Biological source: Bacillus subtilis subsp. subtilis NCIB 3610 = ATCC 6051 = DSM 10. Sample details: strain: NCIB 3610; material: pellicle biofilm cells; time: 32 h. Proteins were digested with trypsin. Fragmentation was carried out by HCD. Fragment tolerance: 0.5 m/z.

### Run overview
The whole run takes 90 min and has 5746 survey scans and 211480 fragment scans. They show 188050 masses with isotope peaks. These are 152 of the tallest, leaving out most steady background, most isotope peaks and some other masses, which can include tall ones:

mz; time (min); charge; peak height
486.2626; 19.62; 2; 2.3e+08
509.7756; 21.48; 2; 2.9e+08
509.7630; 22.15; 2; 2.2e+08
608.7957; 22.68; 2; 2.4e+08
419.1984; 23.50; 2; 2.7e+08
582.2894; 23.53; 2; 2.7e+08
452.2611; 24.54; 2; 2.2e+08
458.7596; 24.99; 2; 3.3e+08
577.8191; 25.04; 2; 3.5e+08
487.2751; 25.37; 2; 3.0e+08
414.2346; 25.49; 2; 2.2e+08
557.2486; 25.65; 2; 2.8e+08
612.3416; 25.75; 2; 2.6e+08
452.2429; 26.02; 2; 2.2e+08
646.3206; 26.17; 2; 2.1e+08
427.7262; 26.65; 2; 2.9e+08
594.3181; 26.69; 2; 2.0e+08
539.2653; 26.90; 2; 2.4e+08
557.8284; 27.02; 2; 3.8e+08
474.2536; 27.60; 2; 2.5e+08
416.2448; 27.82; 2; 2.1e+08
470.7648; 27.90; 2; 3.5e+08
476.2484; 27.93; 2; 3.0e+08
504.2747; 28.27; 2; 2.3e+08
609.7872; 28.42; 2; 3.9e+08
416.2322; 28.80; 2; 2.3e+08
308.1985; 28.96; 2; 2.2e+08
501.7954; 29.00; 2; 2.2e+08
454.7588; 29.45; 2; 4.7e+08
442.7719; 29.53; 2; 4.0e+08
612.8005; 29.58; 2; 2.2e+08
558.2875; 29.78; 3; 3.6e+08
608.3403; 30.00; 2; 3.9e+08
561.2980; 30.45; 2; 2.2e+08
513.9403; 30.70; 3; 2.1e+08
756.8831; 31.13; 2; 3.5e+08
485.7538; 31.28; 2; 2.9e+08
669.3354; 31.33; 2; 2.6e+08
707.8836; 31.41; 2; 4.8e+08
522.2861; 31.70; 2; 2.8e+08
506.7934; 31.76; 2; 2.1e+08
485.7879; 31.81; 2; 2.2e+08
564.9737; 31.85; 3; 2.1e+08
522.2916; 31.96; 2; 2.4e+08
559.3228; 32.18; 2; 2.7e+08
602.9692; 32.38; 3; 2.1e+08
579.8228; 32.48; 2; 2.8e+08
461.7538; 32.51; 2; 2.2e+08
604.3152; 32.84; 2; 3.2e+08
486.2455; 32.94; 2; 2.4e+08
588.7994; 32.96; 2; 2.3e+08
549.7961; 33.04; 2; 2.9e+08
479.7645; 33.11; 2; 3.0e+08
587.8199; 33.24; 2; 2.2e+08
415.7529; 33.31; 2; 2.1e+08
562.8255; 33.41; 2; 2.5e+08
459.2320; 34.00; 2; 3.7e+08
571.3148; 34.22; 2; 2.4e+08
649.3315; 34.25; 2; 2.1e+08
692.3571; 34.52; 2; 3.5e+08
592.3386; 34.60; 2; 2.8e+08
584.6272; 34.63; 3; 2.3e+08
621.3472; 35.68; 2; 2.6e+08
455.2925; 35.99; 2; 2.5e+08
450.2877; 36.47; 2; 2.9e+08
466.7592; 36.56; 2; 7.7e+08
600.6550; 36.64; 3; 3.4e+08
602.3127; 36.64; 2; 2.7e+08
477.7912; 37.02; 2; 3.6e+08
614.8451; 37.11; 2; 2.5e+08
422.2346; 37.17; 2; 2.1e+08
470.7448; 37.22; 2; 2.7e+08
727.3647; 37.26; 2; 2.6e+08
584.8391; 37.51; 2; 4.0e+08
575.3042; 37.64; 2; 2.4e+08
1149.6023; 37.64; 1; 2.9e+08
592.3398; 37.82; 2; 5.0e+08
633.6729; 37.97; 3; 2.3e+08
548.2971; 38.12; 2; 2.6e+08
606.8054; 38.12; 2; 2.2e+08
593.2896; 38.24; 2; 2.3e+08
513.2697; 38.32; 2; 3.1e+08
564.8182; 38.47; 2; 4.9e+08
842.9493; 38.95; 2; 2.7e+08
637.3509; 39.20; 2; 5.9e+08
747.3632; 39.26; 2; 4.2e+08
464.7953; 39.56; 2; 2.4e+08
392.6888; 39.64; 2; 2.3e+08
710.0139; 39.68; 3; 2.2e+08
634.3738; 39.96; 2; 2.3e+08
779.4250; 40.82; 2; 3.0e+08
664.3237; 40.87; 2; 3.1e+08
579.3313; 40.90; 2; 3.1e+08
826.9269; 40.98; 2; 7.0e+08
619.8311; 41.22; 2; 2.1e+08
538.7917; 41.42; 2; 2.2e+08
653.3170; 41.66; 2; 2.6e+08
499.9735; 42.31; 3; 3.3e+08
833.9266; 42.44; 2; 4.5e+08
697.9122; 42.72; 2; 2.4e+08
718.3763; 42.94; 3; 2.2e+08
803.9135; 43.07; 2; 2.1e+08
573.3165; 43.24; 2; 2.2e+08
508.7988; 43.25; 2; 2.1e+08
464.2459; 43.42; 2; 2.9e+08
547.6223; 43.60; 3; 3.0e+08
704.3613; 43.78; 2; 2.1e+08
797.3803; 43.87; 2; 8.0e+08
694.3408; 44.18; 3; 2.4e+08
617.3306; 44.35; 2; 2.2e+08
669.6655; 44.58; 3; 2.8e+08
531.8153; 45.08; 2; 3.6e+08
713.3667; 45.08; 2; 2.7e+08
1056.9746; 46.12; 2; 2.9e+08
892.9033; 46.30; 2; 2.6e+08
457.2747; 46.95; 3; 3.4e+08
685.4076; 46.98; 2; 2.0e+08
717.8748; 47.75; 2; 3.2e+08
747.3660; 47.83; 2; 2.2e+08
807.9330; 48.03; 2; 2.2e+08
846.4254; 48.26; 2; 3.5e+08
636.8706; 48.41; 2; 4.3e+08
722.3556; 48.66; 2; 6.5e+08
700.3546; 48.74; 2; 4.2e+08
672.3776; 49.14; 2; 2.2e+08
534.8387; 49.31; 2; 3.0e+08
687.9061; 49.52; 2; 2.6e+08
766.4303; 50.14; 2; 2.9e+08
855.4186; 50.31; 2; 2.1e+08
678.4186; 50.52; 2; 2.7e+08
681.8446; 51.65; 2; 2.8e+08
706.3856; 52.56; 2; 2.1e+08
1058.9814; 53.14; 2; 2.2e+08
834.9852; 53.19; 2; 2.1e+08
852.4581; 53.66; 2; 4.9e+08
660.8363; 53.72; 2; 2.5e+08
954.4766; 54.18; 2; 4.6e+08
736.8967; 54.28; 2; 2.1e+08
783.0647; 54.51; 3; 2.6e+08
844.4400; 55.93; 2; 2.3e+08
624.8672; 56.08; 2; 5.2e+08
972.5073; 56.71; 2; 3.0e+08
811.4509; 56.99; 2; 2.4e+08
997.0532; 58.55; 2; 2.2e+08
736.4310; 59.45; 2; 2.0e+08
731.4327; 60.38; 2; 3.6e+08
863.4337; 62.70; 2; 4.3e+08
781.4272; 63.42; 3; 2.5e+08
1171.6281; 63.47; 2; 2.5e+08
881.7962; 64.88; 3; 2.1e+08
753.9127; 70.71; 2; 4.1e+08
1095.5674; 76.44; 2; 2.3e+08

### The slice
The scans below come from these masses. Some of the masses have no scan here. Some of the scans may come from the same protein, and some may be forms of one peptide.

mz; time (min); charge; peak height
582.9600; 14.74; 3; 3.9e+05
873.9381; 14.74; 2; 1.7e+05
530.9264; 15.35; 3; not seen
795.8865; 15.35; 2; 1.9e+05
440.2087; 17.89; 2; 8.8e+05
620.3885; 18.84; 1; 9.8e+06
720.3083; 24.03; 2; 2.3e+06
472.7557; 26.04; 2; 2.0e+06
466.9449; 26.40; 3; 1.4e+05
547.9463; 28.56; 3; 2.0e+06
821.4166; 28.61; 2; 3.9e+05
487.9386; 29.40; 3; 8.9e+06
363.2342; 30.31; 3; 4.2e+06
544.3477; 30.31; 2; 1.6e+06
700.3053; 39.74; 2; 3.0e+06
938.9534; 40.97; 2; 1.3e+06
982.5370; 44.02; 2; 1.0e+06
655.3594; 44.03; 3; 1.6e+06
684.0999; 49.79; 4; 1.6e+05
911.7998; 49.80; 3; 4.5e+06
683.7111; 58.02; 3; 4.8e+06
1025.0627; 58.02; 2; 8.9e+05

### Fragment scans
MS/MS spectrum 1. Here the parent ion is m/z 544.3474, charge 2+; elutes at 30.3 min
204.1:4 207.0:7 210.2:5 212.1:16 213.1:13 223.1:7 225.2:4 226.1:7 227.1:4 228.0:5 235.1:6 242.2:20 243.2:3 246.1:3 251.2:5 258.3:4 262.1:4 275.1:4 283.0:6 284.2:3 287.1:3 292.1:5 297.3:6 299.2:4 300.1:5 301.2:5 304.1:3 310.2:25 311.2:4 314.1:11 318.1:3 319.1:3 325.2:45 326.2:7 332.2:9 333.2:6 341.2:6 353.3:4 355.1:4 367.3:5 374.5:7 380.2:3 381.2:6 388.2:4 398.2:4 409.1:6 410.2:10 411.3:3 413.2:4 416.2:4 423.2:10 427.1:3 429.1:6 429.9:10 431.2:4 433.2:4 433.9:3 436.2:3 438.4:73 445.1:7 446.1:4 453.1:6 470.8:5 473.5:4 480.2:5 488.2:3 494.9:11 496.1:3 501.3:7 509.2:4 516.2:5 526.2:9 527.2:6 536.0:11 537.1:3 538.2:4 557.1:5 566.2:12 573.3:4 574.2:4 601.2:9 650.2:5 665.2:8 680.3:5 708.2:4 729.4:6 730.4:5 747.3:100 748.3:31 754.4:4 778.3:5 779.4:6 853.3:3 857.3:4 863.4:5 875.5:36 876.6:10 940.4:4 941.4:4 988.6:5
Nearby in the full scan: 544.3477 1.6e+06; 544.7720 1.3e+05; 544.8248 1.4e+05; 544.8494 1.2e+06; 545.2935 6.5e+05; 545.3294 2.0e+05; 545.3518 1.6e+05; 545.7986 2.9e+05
Likeliest peptide: VLKPNIIYK
Confidence: confident
Source protein: Toxin YeeF (yeeF, O31506)
Fragment matches: 747.3 [y6], 438.4 [b4 or y7++], 875.5 [y7], 748.3 [y6 13C], 310.2 [y2], 494.9 [y8++], 876.6 [y7 13C], 410.2 [a4], 423.2 [y3], 341.2 [b3], 988.6 [y8], 941.4 [b8]

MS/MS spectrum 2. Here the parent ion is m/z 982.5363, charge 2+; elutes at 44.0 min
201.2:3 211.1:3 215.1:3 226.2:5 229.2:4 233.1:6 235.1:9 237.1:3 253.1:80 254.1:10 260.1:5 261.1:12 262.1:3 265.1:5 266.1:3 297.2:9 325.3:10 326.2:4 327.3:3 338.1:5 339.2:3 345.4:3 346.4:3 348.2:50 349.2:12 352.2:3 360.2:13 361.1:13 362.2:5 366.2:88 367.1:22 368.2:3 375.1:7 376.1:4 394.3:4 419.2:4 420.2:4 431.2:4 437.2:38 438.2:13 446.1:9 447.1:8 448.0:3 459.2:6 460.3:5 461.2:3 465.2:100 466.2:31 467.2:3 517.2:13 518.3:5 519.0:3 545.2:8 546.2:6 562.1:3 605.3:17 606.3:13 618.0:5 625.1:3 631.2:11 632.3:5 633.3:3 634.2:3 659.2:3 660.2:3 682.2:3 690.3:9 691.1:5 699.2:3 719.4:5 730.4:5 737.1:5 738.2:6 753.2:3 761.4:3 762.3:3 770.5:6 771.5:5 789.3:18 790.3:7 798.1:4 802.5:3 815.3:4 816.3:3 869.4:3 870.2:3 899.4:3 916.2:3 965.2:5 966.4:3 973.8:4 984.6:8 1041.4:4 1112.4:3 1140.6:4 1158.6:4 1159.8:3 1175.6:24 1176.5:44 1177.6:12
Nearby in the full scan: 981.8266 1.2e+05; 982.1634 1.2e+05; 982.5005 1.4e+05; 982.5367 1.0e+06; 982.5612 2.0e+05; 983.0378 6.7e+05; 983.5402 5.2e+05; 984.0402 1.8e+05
Likeliest peptide: HDLVPAGVPYNAVNGVTLK
Confidence: confident
Source protein: Toxin YeeF (yeeF, O31506)
Fragment matches: 465.2 [b4], 366.2 [b3], 253.1 [b2], 348.2 [b3-H2O], 437.2 [a4], 466.2 [b4 13C], 1175.6 [y11], 367.1 [b3 13C], 789.3 [b8], 605.3 [a6], 361.1 [y3], 517.2 [y5], 631.2 [y6], 690.3 [b7], 235.1 [b2-H2O], 790.3 [b8 13C], 632.3 [y6 13C], 460.3 [y4], 518.3 [y5 13C], 730.4 [y7], 260.1 [y2], 338.1 [a3], 691.1 [b7 13C], 761.4 [a8]

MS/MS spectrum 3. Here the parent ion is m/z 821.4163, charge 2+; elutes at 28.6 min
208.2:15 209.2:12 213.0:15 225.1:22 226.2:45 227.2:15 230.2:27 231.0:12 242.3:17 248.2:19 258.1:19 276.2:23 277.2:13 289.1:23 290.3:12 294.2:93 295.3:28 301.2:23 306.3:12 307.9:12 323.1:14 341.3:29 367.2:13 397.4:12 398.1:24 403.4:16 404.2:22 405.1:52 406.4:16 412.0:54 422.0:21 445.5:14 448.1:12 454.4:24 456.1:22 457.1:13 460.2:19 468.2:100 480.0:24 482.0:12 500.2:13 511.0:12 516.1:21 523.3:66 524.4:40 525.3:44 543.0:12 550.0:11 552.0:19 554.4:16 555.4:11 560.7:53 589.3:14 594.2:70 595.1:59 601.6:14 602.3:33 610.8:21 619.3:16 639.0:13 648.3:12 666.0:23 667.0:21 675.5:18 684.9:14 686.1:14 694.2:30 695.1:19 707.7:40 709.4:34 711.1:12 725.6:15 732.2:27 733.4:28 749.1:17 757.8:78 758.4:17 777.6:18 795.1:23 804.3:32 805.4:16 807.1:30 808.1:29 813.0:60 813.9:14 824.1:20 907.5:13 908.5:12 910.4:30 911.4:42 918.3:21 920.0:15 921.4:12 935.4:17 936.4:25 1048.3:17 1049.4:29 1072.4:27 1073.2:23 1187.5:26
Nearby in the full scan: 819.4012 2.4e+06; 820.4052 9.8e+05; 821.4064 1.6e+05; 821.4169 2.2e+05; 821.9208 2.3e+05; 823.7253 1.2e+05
Likeliest peptide: KPDDDGGHLIATQFK
Confidence: confident
Source protein: Toxin YeeF (yeeF, O31506)
Fragment matches: 468.2 [b9++], 294.2 [y2], 757.8 [y14++], 594.2 [y5], 523.3 [y4], 412.0 [b8++], 226.2 [b2], 707.7 [y6], 804.3 [b8-H2O], 341.3 [b3], 276.2 [y2-H2O], 404.2 [y3-H2O], 456.1 [b4], 935.4 [b9], 805.4 [b8-H2O 13C], 208.2 [b2-H2O], 323.1 [b3-H2O]

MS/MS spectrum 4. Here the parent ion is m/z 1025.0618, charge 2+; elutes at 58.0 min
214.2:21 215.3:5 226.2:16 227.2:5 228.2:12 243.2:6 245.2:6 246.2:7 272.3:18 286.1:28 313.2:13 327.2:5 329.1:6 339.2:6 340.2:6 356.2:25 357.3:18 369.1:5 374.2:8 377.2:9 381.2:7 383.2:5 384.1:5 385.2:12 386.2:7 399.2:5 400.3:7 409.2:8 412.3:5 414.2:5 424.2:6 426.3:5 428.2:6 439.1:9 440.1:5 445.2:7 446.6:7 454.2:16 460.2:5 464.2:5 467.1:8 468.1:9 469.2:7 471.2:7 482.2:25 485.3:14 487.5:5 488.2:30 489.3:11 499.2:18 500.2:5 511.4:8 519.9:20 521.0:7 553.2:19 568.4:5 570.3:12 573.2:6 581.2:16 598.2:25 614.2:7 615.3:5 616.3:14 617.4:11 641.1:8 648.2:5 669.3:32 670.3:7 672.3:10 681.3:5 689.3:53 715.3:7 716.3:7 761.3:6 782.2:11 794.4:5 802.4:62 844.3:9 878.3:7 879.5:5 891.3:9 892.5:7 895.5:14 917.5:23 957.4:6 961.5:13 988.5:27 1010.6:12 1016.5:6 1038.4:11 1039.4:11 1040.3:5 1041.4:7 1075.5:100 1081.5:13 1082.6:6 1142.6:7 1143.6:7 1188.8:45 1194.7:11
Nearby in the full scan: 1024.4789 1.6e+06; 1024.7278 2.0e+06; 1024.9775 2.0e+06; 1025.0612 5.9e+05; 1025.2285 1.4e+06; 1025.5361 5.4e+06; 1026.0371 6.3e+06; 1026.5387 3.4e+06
Likeliest peptide: LNQIGDLTLADILPYHPR
Confidence: fairly confident
Source protein: Toxin YeeF (yeeF, O31506)
Fragment matches: 669.3 [y5], 356.2 [b3], 272.3 [y2], 895.5 [y7], 1081.5 [y9], 228.2 [b2], 1010.6 [y8], 1039.4 [b10], 1194.7 [y10], 641.1 [b6], 409.2 [y3], 670.3 [y5 13C], 1082.6 [y9 13C], 339.2 [b3-NH3], 1040.3 [b10 13C]

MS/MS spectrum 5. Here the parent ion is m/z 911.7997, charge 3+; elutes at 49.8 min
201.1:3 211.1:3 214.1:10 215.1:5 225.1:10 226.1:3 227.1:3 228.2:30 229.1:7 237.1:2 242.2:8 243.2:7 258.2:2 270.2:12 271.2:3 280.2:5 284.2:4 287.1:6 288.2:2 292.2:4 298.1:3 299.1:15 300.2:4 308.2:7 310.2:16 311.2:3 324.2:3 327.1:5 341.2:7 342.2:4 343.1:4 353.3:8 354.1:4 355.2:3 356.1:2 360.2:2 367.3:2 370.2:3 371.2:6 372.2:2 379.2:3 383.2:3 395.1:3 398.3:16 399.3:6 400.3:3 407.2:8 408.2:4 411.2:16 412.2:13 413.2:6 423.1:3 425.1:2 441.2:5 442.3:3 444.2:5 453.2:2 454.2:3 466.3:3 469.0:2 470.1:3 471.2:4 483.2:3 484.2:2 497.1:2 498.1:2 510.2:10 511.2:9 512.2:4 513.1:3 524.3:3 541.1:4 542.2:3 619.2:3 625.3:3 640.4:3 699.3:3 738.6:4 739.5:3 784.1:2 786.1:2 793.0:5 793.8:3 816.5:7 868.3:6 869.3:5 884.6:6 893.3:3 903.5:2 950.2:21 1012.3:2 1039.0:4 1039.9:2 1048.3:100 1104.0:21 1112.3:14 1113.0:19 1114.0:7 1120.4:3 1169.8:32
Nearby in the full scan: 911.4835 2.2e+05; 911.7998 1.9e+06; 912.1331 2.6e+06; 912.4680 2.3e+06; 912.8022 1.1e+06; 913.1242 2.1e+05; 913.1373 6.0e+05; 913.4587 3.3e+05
Likeliest peptide: VAVQIEPVYSGDSLRPSYFDVTYK
Confidence: fairly confident
Source protein: Toxin YeeF (yeeF, O31506)
Fragment matches: 1113.0 [b20++], 398.3 [b4], 310.2 [y2], 411.2 [y3], 1112.3 [y19++], 270.2 [b3], 510.2 [y4], 242.2 [a3], 399.3 [b4 13C], 292.2 [y2-H2O], 640.4 [b6], 625.3 [y5]

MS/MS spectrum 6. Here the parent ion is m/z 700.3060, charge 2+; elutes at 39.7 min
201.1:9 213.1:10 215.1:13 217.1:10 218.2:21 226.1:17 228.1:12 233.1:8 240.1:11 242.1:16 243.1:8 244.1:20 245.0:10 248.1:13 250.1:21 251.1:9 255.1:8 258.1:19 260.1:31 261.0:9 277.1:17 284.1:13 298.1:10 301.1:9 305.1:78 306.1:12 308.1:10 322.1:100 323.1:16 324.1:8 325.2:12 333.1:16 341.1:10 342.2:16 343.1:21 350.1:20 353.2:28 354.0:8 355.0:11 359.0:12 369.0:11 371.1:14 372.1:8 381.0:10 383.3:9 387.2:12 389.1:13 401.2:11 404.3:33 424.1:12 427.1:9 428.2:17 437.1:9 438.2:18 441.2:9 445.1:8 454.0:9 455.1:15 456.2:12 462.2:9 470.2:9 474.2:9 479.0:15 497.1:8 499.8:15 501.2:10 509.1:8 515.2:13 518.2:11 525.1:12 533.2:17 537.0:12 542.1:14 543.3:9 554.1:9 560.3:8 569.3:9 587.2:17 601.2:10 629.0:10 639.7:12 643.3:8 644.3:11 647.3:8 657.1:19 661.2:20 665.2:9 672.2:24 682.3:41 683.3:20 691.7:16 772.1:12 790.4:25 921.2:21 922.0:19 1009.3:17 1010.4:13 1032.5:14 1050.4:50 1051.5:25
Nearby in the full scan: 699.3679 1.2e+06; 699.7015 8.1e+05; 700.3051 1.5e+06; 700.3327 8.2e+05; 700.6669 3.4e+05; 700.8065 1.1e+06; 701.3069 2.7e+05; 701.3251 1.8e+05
Likeliest peptide: WYEMEQEWAK
Confidence: confident
Source protein: Toxin YeeF (yeeF, O31506)
Fragment matches: 322.1 [a2], 1050.4 [y8], 404.3 [y3], 1051.5 [y8 13C], 790.4 [y6], 921.2 [y7], 218.2 [y2], 350.1 [b2], 661.2 [y5], 533.2 [y4], 479.0 [b3]

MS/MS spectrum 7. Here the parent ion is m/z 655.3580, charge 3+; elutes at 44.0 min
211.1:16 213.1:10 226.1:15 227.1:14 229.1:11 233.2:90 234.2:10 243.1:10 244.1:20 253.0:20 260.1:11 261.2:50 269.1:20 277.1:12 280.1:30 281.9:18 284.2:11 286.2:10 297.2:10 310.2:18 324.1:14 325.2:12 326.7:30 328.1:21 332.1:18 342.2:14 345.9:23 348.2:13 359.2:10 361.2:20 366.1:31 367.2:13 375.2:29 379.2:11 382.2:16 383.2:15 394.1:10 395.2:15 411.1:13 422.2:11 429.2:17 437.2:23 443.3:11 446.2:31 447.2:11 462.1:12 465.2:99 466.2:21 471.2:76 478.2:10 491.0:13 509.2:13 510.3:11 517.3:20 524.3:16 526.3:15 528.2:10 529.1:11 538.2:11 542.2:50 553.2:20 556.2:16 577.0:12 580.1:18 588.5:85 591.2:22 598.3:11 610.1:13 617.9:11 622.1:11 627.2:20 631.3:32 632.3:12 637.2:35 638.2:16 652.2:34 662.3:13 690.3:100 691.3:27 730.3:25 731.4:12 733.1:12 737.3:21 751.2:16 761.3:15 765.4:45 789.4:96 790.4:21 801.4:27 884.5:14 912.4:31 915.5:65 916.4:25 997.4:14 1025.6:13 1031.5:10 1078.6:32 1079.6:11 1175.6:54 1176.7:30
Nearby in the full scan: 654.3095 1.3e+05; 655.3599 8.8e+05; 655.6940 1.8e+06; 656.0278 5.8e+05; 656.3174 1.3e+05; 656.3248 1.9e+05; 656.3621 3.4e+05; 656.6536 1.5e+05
The same neutral mass as scan 2, in a different charge state and at about the same time. The peaks in common include scan 2's b7, b8, y2, y3, y5, y6, y7 and y11.
Likeliest peptide: HDLVPAGVPYNAVNGVTLK
Confidence: confident
Source protein: Toxin YeeF (yeeF, O31506)
Fragment matches: 690.3 [b7], 465.2 [b4], 789.4 [b8], 233.2 [b4++], 588.5 [y11++], 915.5 [y9], 1175.6 [y11], 1078.6 [y10], 631.3 [y6], 366.1 [b3], 1176.7 [y11 13C], 691.3 [b7 13C], 801.4 [y8], 730.3 [y7], 916.4 [y9 13C], 437.2 [a4], 790.4 [b8 13C], 466.2 [b4 13C], 253.0 [b2], 517.3 [y5], 361.2 [y3], 395.2 [b8++], 731.4 [y7 13C], 632.3 [y6 13C], 260.1 [y2], 1079.6 [y10 13C], 617.9 [b12++], 243.1 [y2-NH3], 1031.5 [b10-H2O]

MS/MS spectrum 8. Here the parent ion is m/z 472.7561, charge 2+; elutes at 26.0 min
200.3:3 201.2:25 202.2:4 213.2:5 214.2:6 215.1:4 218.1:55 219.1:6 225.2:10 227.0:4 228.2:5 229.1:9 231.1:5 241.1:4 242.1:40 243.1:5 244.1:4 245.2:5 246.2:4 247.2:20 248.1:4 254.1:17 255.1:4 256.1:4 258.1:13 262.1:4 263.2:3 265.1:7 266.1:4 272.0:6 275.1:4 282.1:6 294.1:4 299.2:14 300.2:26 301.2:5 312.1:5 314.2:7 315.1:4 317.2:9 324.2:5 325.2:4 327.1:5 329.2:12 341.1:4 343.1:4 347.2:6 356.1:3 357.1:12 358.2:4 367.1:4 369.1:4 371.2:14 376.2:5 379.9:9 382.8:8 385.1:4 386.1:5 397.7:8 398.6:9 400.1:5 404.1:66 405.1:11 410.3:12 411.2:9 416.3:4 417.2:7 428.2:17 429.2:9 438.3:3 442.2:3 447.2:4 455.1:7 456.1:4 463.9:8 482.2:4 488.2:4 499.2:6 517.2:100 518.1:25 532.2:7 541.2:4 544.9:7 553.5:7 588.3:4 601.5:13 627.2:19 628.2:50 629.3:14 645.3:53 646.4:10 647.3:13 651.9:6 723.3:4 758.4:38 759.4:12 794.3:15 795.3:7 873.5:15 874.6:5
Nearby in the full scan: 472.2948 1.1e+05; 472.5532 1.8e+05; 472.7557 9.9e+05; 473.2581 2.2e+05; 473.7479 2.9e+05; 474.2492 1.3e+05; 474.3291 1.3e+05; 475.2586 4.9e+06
Likeliest peptide: ADLQLGEAK
Confidence: confident
Source protein: Toxin YeeF (yeeF, O31506)
Fragment matches: 517.2 [y5], 404.1 [y4], 218.1 [y2], 645.3 [y6], 758.4 [y7], 300.2 [b3], 201.2 [y2-NH3], 518.1 [y5 13C], 428.2 [b4], 873.5 [y8], 329.2 [y3-H2O], 410.3 [b4-H2O], 759.4 [y7 13C], 405.1 [y4 13C], 646.4 [y6 13C], 379.9 [y7++], 499.2 [y5-H2O], 347.2 [y3], 282.1 [b3-H2O], 874.6 [y8 13C], 541.2 [b5]

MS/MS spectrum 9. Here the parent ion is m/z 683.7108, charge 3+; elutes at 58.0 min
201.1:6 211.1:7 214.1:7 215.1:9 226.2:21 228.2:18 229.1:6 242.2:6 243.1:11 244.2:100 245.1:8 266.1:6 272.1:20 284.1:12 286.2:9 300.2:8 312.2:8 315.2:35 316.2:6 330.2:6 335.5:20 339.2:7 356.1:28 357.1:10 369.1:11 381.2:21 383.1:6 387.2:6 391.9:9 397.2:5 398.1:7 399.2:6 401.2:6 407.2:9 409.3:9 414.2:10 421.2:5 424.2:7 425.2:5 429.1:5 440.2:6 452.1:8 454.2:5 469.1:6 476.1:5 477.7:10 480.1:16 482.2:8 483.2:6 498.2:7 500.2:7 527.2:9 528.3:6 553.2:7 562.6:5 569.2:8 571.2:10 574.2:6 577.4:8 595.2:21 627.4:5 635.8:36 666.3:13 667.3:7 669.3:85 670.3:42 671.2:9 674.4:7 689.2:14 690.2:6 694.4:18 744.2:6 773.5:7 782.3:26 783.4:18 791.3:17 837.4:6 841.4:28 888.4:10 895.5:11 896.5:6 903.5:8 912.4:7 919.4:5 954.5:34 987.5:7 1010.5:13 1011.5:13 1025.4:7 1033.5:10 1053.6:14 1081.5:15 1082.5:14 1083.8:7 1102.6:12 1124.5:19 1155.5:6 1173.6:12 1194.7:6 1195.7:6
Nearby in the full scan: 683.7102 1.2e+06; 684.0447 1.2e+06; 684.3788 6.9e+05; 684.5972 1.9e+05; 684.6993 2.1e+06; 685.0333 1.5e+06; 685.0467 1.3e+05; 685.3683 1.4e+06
The same neutral mass as scan 4, in a different charge state and at about the same time. Shared peaks include scan 4's b3, y2, y3, y5, y7, y8, y9 and y10.
Likeliest peptide: LNQIGDLTLADILPYHPR
Confidence: confident
Source protein: Toxin YeeF (yeeF, O31506)
Fragment matches: 669.3 [y5], 670.3 [y5 13C], 356.1 [b3], 782.3 [y6], 272.1 [y2], 228.2 [b2], 791.3 [y14++], 1081.5 [y9], 1010.5 [y8], 895.5 [y7], 357.1 [b3 13C], 409.3 [y3], 339.2 [b3-NH3], 211.1 [b2-NH3], 896.5 [y7 13C], 1194.7 [y10], 1195.7 [y10 13C], 469.1 [b4], 837.4 [b8-H2O]

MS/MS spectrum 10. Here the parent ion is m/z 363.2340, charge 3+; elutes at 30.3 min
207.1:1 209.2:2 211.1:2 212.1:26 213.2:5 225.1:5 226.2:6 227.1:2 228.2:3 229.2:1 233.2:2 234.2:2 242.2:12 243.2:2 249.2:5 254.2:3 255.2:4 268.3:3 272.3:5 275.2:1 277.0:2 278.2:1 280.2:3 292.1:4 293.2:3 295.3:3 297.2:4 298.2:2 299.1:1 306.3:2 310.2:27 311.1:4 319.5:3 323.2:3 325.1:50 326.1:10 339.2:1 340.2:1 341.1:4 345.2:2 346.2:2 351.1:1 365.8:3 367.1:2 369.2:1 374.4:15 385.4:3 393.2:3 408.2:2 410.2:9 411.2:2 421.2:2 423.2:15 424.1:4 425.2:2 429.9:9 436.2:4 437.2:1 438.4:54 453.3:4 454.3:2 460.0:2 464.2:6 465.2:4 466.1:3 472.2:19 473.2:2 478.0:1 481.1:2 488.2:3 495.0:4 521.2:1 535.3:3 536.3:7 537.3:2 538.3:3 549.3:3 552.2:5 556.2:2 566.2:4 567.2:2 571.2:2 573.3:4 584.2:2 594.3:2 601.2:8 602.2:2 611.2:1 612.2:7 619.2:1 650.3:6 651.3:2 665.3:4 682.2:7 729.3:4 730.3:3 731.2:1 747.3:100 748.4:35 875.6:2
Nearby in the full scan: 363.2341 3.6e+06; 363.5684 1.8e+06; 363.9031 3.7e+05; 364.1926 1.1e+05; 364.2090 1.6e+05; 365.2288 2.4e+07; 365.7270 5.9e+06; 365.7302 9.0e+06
The same neutral mass as scan 1, at another charge and at about the same time. Shared peaks include scan 1's b3, y2, y3 and y6.
Likeliest peptide: VLKPNIIYK
Confidence: confident
Source protein: Toxin YeeF (yeeF, O31506)
Fragment matches: 747.3 [y6], 438.4 [y7++ or b4], 748.4 [y6 13C], 310.2 [y2], 212.1 [y3++], 374.4 [y6++], 423.2 [y3], 429.9 [y7-NH3++], 536.3 [y4], 650.3 [y5], 552.2 [b5], 424.1 [y3 13C], 665.3 [b6], 341.1 [b3], 651.3 [y5 13C], 537.3 [y4 13C]

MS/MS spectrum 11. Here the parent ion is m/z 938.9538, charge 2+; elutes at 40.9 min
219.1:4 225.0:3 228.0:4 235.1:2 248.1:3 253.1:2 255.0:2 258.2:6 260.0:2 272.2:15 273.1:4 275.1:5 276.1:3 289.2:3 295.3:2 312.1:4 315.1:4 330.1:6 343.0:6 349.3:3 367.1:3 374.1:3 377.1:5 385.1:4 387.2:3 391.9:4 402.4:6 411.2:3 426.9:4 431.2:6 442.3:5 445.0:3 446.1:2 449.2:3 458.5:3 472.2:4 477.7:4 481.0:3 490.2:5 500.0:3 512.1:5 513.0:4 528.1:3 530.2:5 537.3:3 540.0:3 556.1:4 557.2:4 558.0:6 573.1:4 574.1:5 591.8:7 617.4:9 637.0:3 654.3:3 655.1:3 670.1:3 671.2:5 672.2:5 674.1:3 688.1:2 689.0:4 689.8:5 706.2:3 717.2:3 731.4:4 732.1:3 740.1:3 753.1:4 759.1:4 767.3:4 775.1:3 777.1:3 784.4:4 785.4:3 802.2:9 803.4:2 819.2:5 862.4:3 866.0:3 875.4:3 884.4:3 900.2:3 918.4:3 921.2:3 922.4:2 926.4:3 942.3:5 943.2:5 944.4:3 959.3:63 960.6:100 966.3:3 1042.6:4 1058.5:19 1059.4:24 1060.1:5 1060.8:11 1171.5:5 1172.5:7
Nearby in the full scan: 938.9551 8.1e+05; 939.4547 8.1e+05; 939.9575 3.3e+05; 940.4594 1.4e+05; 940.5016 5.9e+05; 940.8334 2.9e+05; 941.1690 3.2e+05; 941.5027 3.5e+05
Likeliest peptide: GSGQFDNIVPMNSQINR
Confidence: confident
Source protein: Toxin YeeF (yeeF, O31506)
Fragment matches: 959.3 [y8], 1058.5 [y9], 272.2 [y2-NH3], 802.2 [b8-NH3], 617.4 [y5], 330.1 [b4], 819.2 [b8], 1171.5 [y10], 530.2 [y4], 312.1 [b4-H2O], 731.4 [y6], 862.4 [y7], 706.2 [b7], 449.2 [a5], 289.2 [y2], 918.4 [b9]

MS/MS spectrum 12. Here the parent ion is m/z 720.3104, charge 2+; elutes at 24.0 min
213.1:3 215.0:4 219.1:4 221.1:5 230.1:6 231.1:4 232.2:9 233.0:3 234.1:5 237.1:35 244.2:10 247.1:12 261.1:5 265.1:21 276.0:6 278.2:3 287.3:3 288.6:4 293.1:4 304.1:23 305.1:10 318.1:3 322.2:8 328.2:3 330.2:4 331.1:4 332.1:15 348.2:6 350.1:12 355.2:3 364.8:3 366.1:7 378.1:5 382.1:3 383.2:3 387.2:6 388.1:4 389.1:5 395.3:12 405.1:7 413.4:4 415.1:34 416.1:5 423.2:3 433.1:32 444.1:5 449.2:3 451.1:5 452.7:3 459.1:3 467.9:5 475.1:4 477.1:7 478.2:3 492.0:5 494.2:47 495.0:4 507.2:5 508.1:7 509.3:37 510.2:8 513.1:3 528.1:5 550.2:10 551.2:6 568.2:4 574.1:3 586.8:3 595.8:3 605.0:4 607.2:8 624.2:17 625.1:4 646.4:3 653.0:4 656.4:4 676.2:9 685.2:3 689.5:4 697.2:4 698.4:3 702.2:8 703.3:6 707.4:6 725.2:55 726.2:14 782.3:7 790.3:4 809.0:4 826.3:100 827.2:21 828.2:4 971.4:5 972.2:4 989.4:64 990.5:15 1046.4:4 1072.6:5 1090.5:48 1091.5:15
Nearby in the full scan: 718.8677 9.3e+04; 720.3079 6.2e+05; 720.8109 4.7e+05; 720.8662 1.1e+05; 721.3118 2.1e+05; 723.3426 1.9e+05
Likeliest peptide: EGYTYTTDNYGR
Confidence: confident
Source protein: Toxin YeeF (yeeF, O31506)
Fragment matches: 826.3 [y7], 989.4 [y8], 725.2 [y6], 1090.5 [y9], 509.3 [y4], 433.1 [b4-H2O], 827.2 [y7 13C], 624.2 [y5], 332.1 [b3-H2O], 1091.5 [y9 13C], 990.5 [y8 13C], 726.2 [y6 13C], 350.1 [b3], 395.3 [y3], 232.2 [y2], 510.2 [y4 13C], 607.2 [y5-NH3], 322.2 [a3], 707.4 [y6-H2O], 971.4 [y8-H2O], 451.1 [b4], 625.1 [y5 13C], 697.2 [b6-H2O], 423.2 [a4]

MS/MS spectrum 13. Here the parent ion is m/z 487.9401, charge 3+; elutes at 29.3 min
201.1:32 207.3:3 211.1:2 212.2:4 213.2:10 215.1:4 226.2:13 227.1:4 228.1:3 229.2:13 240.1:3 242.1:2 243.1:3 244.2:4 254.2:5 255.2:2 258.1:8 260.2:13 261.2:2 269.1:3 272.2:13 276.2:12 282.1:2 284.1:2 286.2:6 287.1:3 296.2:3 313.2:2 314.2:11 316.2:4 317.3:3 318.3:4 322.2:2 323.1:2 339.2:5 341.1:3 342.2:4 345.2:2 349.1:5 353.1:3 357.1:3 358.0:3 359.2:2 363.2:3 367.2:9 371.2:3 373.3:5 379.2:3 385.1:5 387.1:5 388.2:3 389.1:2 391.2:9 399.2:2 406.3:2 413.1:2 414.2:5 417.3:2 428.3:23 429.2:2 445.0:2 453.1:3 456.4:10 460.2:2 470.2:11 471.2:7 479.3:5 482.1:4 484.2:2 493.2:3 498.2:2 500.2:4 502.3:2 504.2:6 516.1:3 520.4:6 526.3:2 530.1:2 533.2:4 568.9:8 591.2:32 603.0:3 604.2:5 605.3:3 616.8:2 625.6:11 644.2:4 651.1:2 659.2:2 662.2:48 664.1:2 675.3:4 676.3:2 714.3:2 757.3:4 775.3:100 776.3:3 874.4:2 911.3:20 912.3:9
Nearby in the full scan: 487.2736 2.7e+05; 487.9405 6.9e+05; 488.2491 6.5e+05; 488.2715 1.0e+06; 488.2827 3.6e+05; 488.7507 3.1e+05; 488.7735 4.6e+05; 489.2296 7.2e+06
Likeliest peptide: VILPKPYGTSSSGR
Confidence: fairly confident
Source protein: Toxin YeeF (yeeF, O31506)
Fragment matches: 911.3 [y9], 276.2 [b5++], 625.6 [y12++], 213.2 [b2], 456.4 [y9++], 912.3 [y9 13C], 493.2 [y5]

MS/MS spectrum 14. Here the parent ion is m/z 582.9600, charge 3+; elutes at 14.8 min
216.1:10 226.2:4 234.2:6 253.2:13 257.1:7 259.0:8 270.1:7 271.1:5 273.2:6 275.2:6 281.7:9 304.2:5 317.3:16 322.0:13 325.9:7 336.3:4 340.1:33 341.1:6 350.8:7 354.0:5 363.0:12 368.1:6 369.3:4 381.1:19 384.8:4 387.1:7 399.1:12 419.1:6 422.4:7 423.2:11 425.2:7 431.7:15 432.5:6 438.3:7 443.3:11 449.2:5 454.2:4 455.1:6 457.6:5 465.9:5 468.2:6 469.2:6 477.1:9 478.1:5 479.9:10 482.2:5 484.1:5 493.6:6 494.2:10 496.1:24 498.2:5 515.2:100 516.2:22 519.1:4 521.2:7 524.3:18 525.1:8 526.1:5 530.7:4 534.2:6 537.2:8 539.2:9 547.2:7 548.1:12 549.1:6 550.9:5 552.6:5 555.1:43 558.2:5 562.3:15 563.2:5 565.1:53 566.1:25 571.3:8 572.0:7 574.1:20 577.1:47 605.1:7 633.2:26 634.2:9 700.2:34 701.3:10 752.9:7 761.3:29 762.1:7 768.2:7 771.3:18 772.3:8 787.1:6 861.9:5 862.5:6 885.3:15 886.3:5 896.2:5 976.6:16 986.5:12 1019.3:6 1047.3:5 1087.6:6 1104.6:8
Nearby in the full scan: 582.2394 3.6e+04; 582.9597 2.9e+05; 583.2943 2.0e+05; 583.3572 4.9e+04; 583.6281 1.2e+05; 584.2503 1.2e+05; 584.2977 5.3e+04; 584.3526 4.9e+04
Likeliest peptide: RNQYAQTNAGKPQDR
Confidence: confident
Source protein: Toxin YeeF (yeeF, O31506)
Fragment matches: 515.2 [y4], 577.1 [prec-H2O+++], 700.2 [y6], 761.3 [b6], 633.2 [b5], 516.2 [y4 13C], 381.1 [b3-H2O or b6++], 771.3 [y7], 524.3 [b9++], 317.3 [b5++], 562.3 [b4], 431.7 [b7++], 885.3 [y8], 253.2 [b2-H2O], 399.1 [b3], 986.5 [y9], 443.3 [y8++], 494.2 [y9++], 701.3 [y6 13C], 281.7 [b4++], 634.2 [b5 13C], 1104.6 [b10], 772.3 [y7 13C], 762.1 [b6 13C], 862.5 [b7], 563.2 [b4 13C], 886.3 [y8 13C]

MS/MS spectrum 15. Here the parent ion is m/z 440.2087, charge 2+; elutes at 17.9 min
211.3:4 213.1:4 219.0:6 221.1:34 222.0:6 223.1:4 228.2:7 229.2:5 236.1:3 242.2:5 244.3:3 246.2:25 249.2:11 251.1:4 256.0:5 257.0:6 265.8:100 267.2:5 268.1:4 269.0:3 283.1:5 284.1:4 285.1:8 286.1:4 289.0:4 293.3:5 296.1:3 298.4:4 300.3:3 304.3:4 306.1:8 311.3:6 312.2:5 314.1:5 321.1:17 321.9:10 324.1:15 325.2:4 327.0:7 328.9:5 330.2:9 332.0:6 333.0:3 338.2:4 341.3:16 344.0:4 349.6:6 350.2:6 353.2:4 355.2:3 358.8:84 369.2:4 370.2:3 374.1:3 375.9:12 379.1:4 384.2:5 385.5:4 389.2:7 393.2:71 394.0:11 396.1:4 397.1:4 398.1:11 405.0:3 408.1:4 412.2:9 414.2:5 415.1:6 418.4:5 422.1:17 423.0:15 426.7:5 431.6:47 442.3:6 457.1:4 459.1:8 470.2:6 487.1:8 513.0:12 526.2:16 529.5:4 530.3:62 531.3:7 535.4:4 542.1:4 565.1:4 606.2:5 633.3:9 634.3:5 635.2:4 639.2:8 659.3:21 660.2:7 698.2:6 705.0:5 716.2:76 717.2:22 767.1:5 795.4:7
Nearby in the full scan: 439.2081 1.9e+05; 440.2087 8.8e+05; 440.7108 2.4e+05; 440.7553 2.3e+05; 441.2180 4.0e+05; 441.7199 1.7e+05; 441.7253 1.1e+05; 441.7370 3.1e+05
Likeliest peptide: YGEHFAR
Confidence: confident
Source protein: Toxin YeeF (yeeF, O31506)
Fragment matches: 265.8 [y4++], 358.8 [y6++], 716.2 [y6], 393.2 [y3], 530.3 [y4], 431.6 [prec-H2O++], 221.1 [b2], 246.2 [y2], 717.2 [y6 13C], 659.3 [y5], 394.0 [y3 13C], 330.2 [y5++], 459.1 [a4], 487.1 [b4], 660.2 [y5 13C], 228.2 [y2-H2O], 531.3 [y4 13C]

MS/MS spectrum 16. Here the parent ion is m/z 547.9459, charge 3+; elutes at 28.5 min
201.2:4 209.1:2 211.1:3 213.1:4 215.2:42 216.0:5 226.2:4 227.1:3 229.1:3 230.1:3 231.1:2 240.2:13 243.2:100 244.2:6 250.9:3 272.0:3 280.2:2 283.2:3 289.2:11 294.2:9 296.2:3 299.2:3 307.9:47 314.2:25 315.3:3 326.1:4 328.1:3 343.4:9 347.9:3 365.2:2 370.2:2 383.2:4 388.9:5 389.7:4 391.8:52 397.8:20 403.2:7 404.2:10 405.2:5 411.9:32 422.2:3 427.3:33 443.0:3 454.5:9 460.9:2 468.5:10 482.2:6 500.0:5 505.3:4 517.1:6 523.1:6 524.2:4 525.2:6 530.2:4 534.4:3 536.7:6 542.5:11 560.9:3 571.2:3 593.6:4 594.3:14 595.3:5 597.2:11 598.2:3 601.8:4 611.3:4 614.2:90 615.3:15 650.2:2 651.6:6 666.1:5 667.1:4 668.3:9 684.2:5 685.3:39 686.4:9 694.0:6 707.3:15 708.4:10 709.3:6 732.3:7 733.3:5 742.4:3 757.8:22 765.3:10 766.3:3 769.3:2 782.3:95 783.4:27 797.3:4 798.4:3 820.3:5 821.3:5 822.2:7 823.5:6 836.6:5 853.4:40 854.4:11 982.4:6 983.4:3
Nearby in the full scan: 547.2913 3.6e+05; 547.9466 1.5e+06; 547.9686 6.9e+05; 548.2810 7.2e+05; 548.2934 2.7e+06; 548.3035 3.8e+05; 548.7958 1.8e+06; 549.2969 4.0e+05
The same neutral mass as scan 3, at another charge and at about the same time. The peaks in common include scan 3's b2, b8++, b9++, y2, y5, y6 and y14++.
Likeliest peptide: KPDDDGGHLIATQFK
Confidence: confident
Source protein: Toxin YeeF (yeeF, O31506)
Fragment matches: 685.3 [b7], 411.9 [b8++], 757.8 [y14++], 707.3 [y6], 594.3 [y5], 404.2 [y3-H2O], 468.5 [b9++], 294.2 [y2], 343.4 [b7++], 668.3 [b7-NH3], 686.4 [b7 13C], 595.3 [y5 13C], 226.2 [b2], 571.2 [b5], 422.2 [y3]

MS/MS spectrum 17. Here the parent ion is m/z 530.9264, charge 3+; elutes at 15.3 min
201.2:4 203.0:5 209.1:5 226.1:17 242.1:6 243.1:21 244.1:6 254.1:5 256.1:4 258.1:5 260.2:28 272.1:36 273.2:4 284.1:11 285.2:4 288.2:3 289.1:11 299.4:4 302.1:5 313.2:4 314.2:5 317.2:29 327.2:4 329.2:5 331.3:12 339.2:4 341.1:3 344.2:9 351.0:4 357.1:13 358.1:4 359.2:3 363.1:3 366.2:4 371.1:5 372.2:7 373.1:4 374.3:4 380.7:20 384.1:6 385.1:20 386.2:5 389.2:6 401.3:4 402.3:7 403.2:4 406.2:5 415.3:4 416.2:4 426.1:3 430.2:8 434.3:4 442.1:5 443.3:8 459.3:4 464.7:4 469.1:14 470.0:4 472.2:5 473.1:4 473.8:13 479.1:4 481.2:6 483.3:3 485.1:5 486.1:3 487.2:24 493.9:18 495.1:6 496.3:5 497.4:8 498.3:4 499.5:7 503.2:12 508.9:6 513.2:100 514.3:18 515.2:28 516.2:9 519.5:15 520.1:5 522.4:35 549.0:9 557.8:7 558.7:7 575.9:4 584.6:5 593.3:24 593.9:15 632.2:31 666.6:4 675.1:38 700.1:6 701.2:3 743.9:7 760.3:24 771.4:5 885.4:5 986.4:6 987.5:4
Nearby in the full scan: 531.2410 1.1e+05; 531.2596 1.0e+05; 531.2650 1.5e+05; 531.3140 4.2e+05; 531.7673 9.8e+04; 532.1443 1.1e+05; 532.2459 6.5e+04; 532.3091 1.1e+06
Relative to scan 14, the neutral mass is about 156.10 Da lighter. The peaks in common include scan 14's y4, y7, y8 and y9++. Shifted by that mass: that scan's b3 to 243.1 (b2 here), b4 to 406.2 (b3 here).
Likeliest peptide: NQYAQTNAGKPQDR
Confidence: confident
Source protein: Toxin YeeF (yeeF, O31506)
Fragment matches: 675.1 [y12++], 272.1 [y2-H2O], 515.2 [y4], 593.3 [y11++], 243.1 [b2], 493.9 [y9++], 226.1 [b2-NH3], 516.2 [y4 13C], 549.0 [y10-H2O++], 771.4 [y7], 885.4 [y8], 406.2 [b3]

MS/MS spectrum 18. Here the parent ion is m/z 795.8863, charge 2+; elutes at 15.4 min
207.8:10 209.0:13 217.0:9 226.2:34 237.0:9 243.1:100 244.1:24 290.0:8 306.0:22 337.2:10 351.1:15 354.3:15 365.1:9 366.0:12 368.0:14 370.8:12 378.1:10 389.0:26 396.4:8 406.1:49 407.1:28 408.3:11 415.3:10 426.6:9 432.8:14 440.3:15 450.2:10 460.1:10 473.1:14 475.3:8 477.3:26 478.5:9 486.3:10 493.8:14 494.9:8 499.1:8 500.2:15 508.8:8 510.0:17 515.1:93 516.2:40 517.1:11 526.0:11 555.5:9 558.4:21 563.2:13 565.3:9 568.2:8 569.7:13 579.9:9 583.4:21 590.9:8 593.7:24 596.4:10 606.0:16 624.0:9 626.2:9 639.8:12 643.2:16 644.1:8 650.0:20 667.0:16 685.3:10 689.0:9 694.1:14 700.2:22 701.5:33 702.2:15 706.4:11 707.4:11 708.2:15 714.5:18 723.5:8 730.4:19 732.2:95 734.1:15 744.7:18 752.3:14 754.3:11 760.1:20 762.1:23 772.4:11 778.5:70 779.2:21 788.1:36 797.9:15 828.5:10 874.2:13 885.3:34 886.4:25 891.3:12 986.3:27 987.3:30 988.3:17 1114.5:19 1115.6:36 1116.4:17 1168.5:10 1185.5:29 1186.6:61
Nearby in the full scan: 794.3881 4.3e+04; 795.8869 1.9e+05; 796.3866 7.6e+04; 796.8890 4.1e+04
Same neutral mass as scan 17, at another charge and at about the same time. Shared peaks include scan 17's b2, b3, y4, y8 and y9++.
Likeliest peptide: NQYAQTNAGKPQDR
Confidence: confident
Source protein: Toxin YeeF (yeeF, O31506)
Fragment matches: 243.1 [b2], 515.1 [y4], 406.1 [b3], 516.2 [y4 13C], 885.3 [y8], 1185.5 [y11], 986.3 [y9], 389.0 [b3-NH3], 886.4 [y8 13C], 700.2 [y6], 1114.5 [y10], 643.2 [y5], 493.8 [y9++], 891.3 [b8], 706.4 [b6], 378.1 [a3], 460.1 [b4-NH3], 290.0 [y2], 644.1 [y5 13C]

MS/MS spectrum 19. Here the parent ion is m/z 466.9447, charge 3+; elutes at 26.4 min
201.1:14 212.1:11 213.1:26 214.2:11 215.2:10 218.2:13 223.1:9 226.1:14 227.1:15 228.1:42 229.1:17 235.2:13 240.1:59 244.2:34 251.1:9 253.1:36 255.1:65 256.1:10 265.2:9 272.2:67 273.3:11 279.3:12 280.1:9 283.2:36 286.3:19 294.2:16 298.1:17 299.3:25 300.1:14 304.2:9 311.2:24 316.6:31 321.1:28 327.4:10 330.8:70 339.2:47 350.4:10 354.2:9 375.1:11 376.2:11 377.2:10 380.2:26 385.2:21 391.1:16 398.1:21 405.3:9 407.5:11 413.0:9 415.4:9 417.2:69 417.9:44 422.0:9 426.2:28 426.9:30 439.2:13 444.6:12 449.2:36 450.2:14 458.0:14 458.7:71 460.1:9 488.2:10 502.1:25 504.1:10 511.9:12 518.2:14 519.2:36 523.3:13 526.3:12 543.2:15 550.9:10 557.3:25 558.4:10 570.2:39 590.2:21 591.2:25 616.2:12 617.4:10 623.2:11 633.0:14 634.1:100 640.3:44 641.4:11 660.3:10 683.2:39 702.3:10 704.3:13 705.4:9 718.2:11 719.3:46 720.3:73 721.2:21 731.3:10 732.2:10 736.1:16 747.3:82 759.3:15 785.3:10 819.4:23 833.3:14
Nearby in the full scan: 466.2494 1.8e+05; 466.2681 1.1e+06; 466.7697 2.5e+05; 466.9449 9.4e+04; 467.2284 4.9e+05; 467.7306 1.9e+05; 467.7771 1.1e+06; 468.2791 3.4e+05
Likeliest peptide: RTPAPHVPPVTVK
Confidence: fairly confident
Source protein: Toxin YeeF (yeeF, O31506)
Fragment matches: 330.8 [b6++], 640.3 [y6], 228.1 [y2-H2O], 426.2 [b4], 380.2 [b7++], 543.2 [y5], 759.3 [b7], 523.3 [b5], 641.4 [y6 13C], 660.3 [b6]

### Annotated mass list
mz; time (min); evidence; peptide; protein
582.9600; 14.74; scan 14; RNQYAQTNAGKPQDR; yeeF
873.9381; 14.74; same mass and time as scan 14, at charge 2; RNQYAQTNAGKPQDR; yeeF
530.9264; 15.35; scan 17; NQYAQTNAGKPQDR; yeeF
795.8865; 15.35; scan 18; NQYAQTNAGKPQDR; yeeF
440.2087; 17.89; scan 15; YGEHFAR; yeeF
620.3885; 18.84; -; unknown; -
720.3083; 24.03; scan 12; EGYTYTTDNYGR; yeeF
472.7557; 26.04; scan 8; ADLQLGEAK; yeeF
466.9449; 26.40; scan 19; RTPAPHVPPVTVK; yeeF
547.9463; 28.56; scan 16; KPDDDGGHLIATQFK; yeeF
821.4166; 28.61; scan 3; KPDDDGGHLIATQFK; yeeF
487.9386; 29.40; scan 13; VILPKPYGTSSSGR; yeeF
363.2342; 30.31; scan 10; VLKPNIIYK; yeeF
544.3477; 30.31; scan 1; VLKPNIIYK; yeeF
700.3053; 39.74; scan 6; WYEMEQEWAK; yeeF
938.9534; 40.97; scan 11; GSGQFDNIVPMNSQINR; yeeF
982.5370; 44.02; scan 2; HDLVPAGVPYNAVNGVTLK; yeeF
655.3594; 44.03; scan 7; HDLVPAGVPYNAVNGVTLK; yeeF
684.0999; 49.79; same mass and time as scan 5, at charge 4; VAVQIEPVYSGDSLRPSYFDVTYK; yeeF
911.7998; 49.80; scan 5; VAVQIEPVYSGDSLRPSYFDVTYK; yeeF
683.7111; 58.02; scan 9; LNQIGDLTLADILPYHPR; yeeF
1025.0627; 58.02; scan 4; LNQIGDLTLADILPYHPR; yeeF

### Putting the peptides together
- Scans 1, 2, 3, 4, 5, 6, 7, 8, 9, 10, 11, 12, 13, 14, 15, 16, 17, 18 and 19: 14 peptides of Toxin YeeF (yeeF, O31506). These scans cover residues 438-474, 483-516, 522-530, 533-544, 550-605, 610-619 and 629-652 of its 669 residues.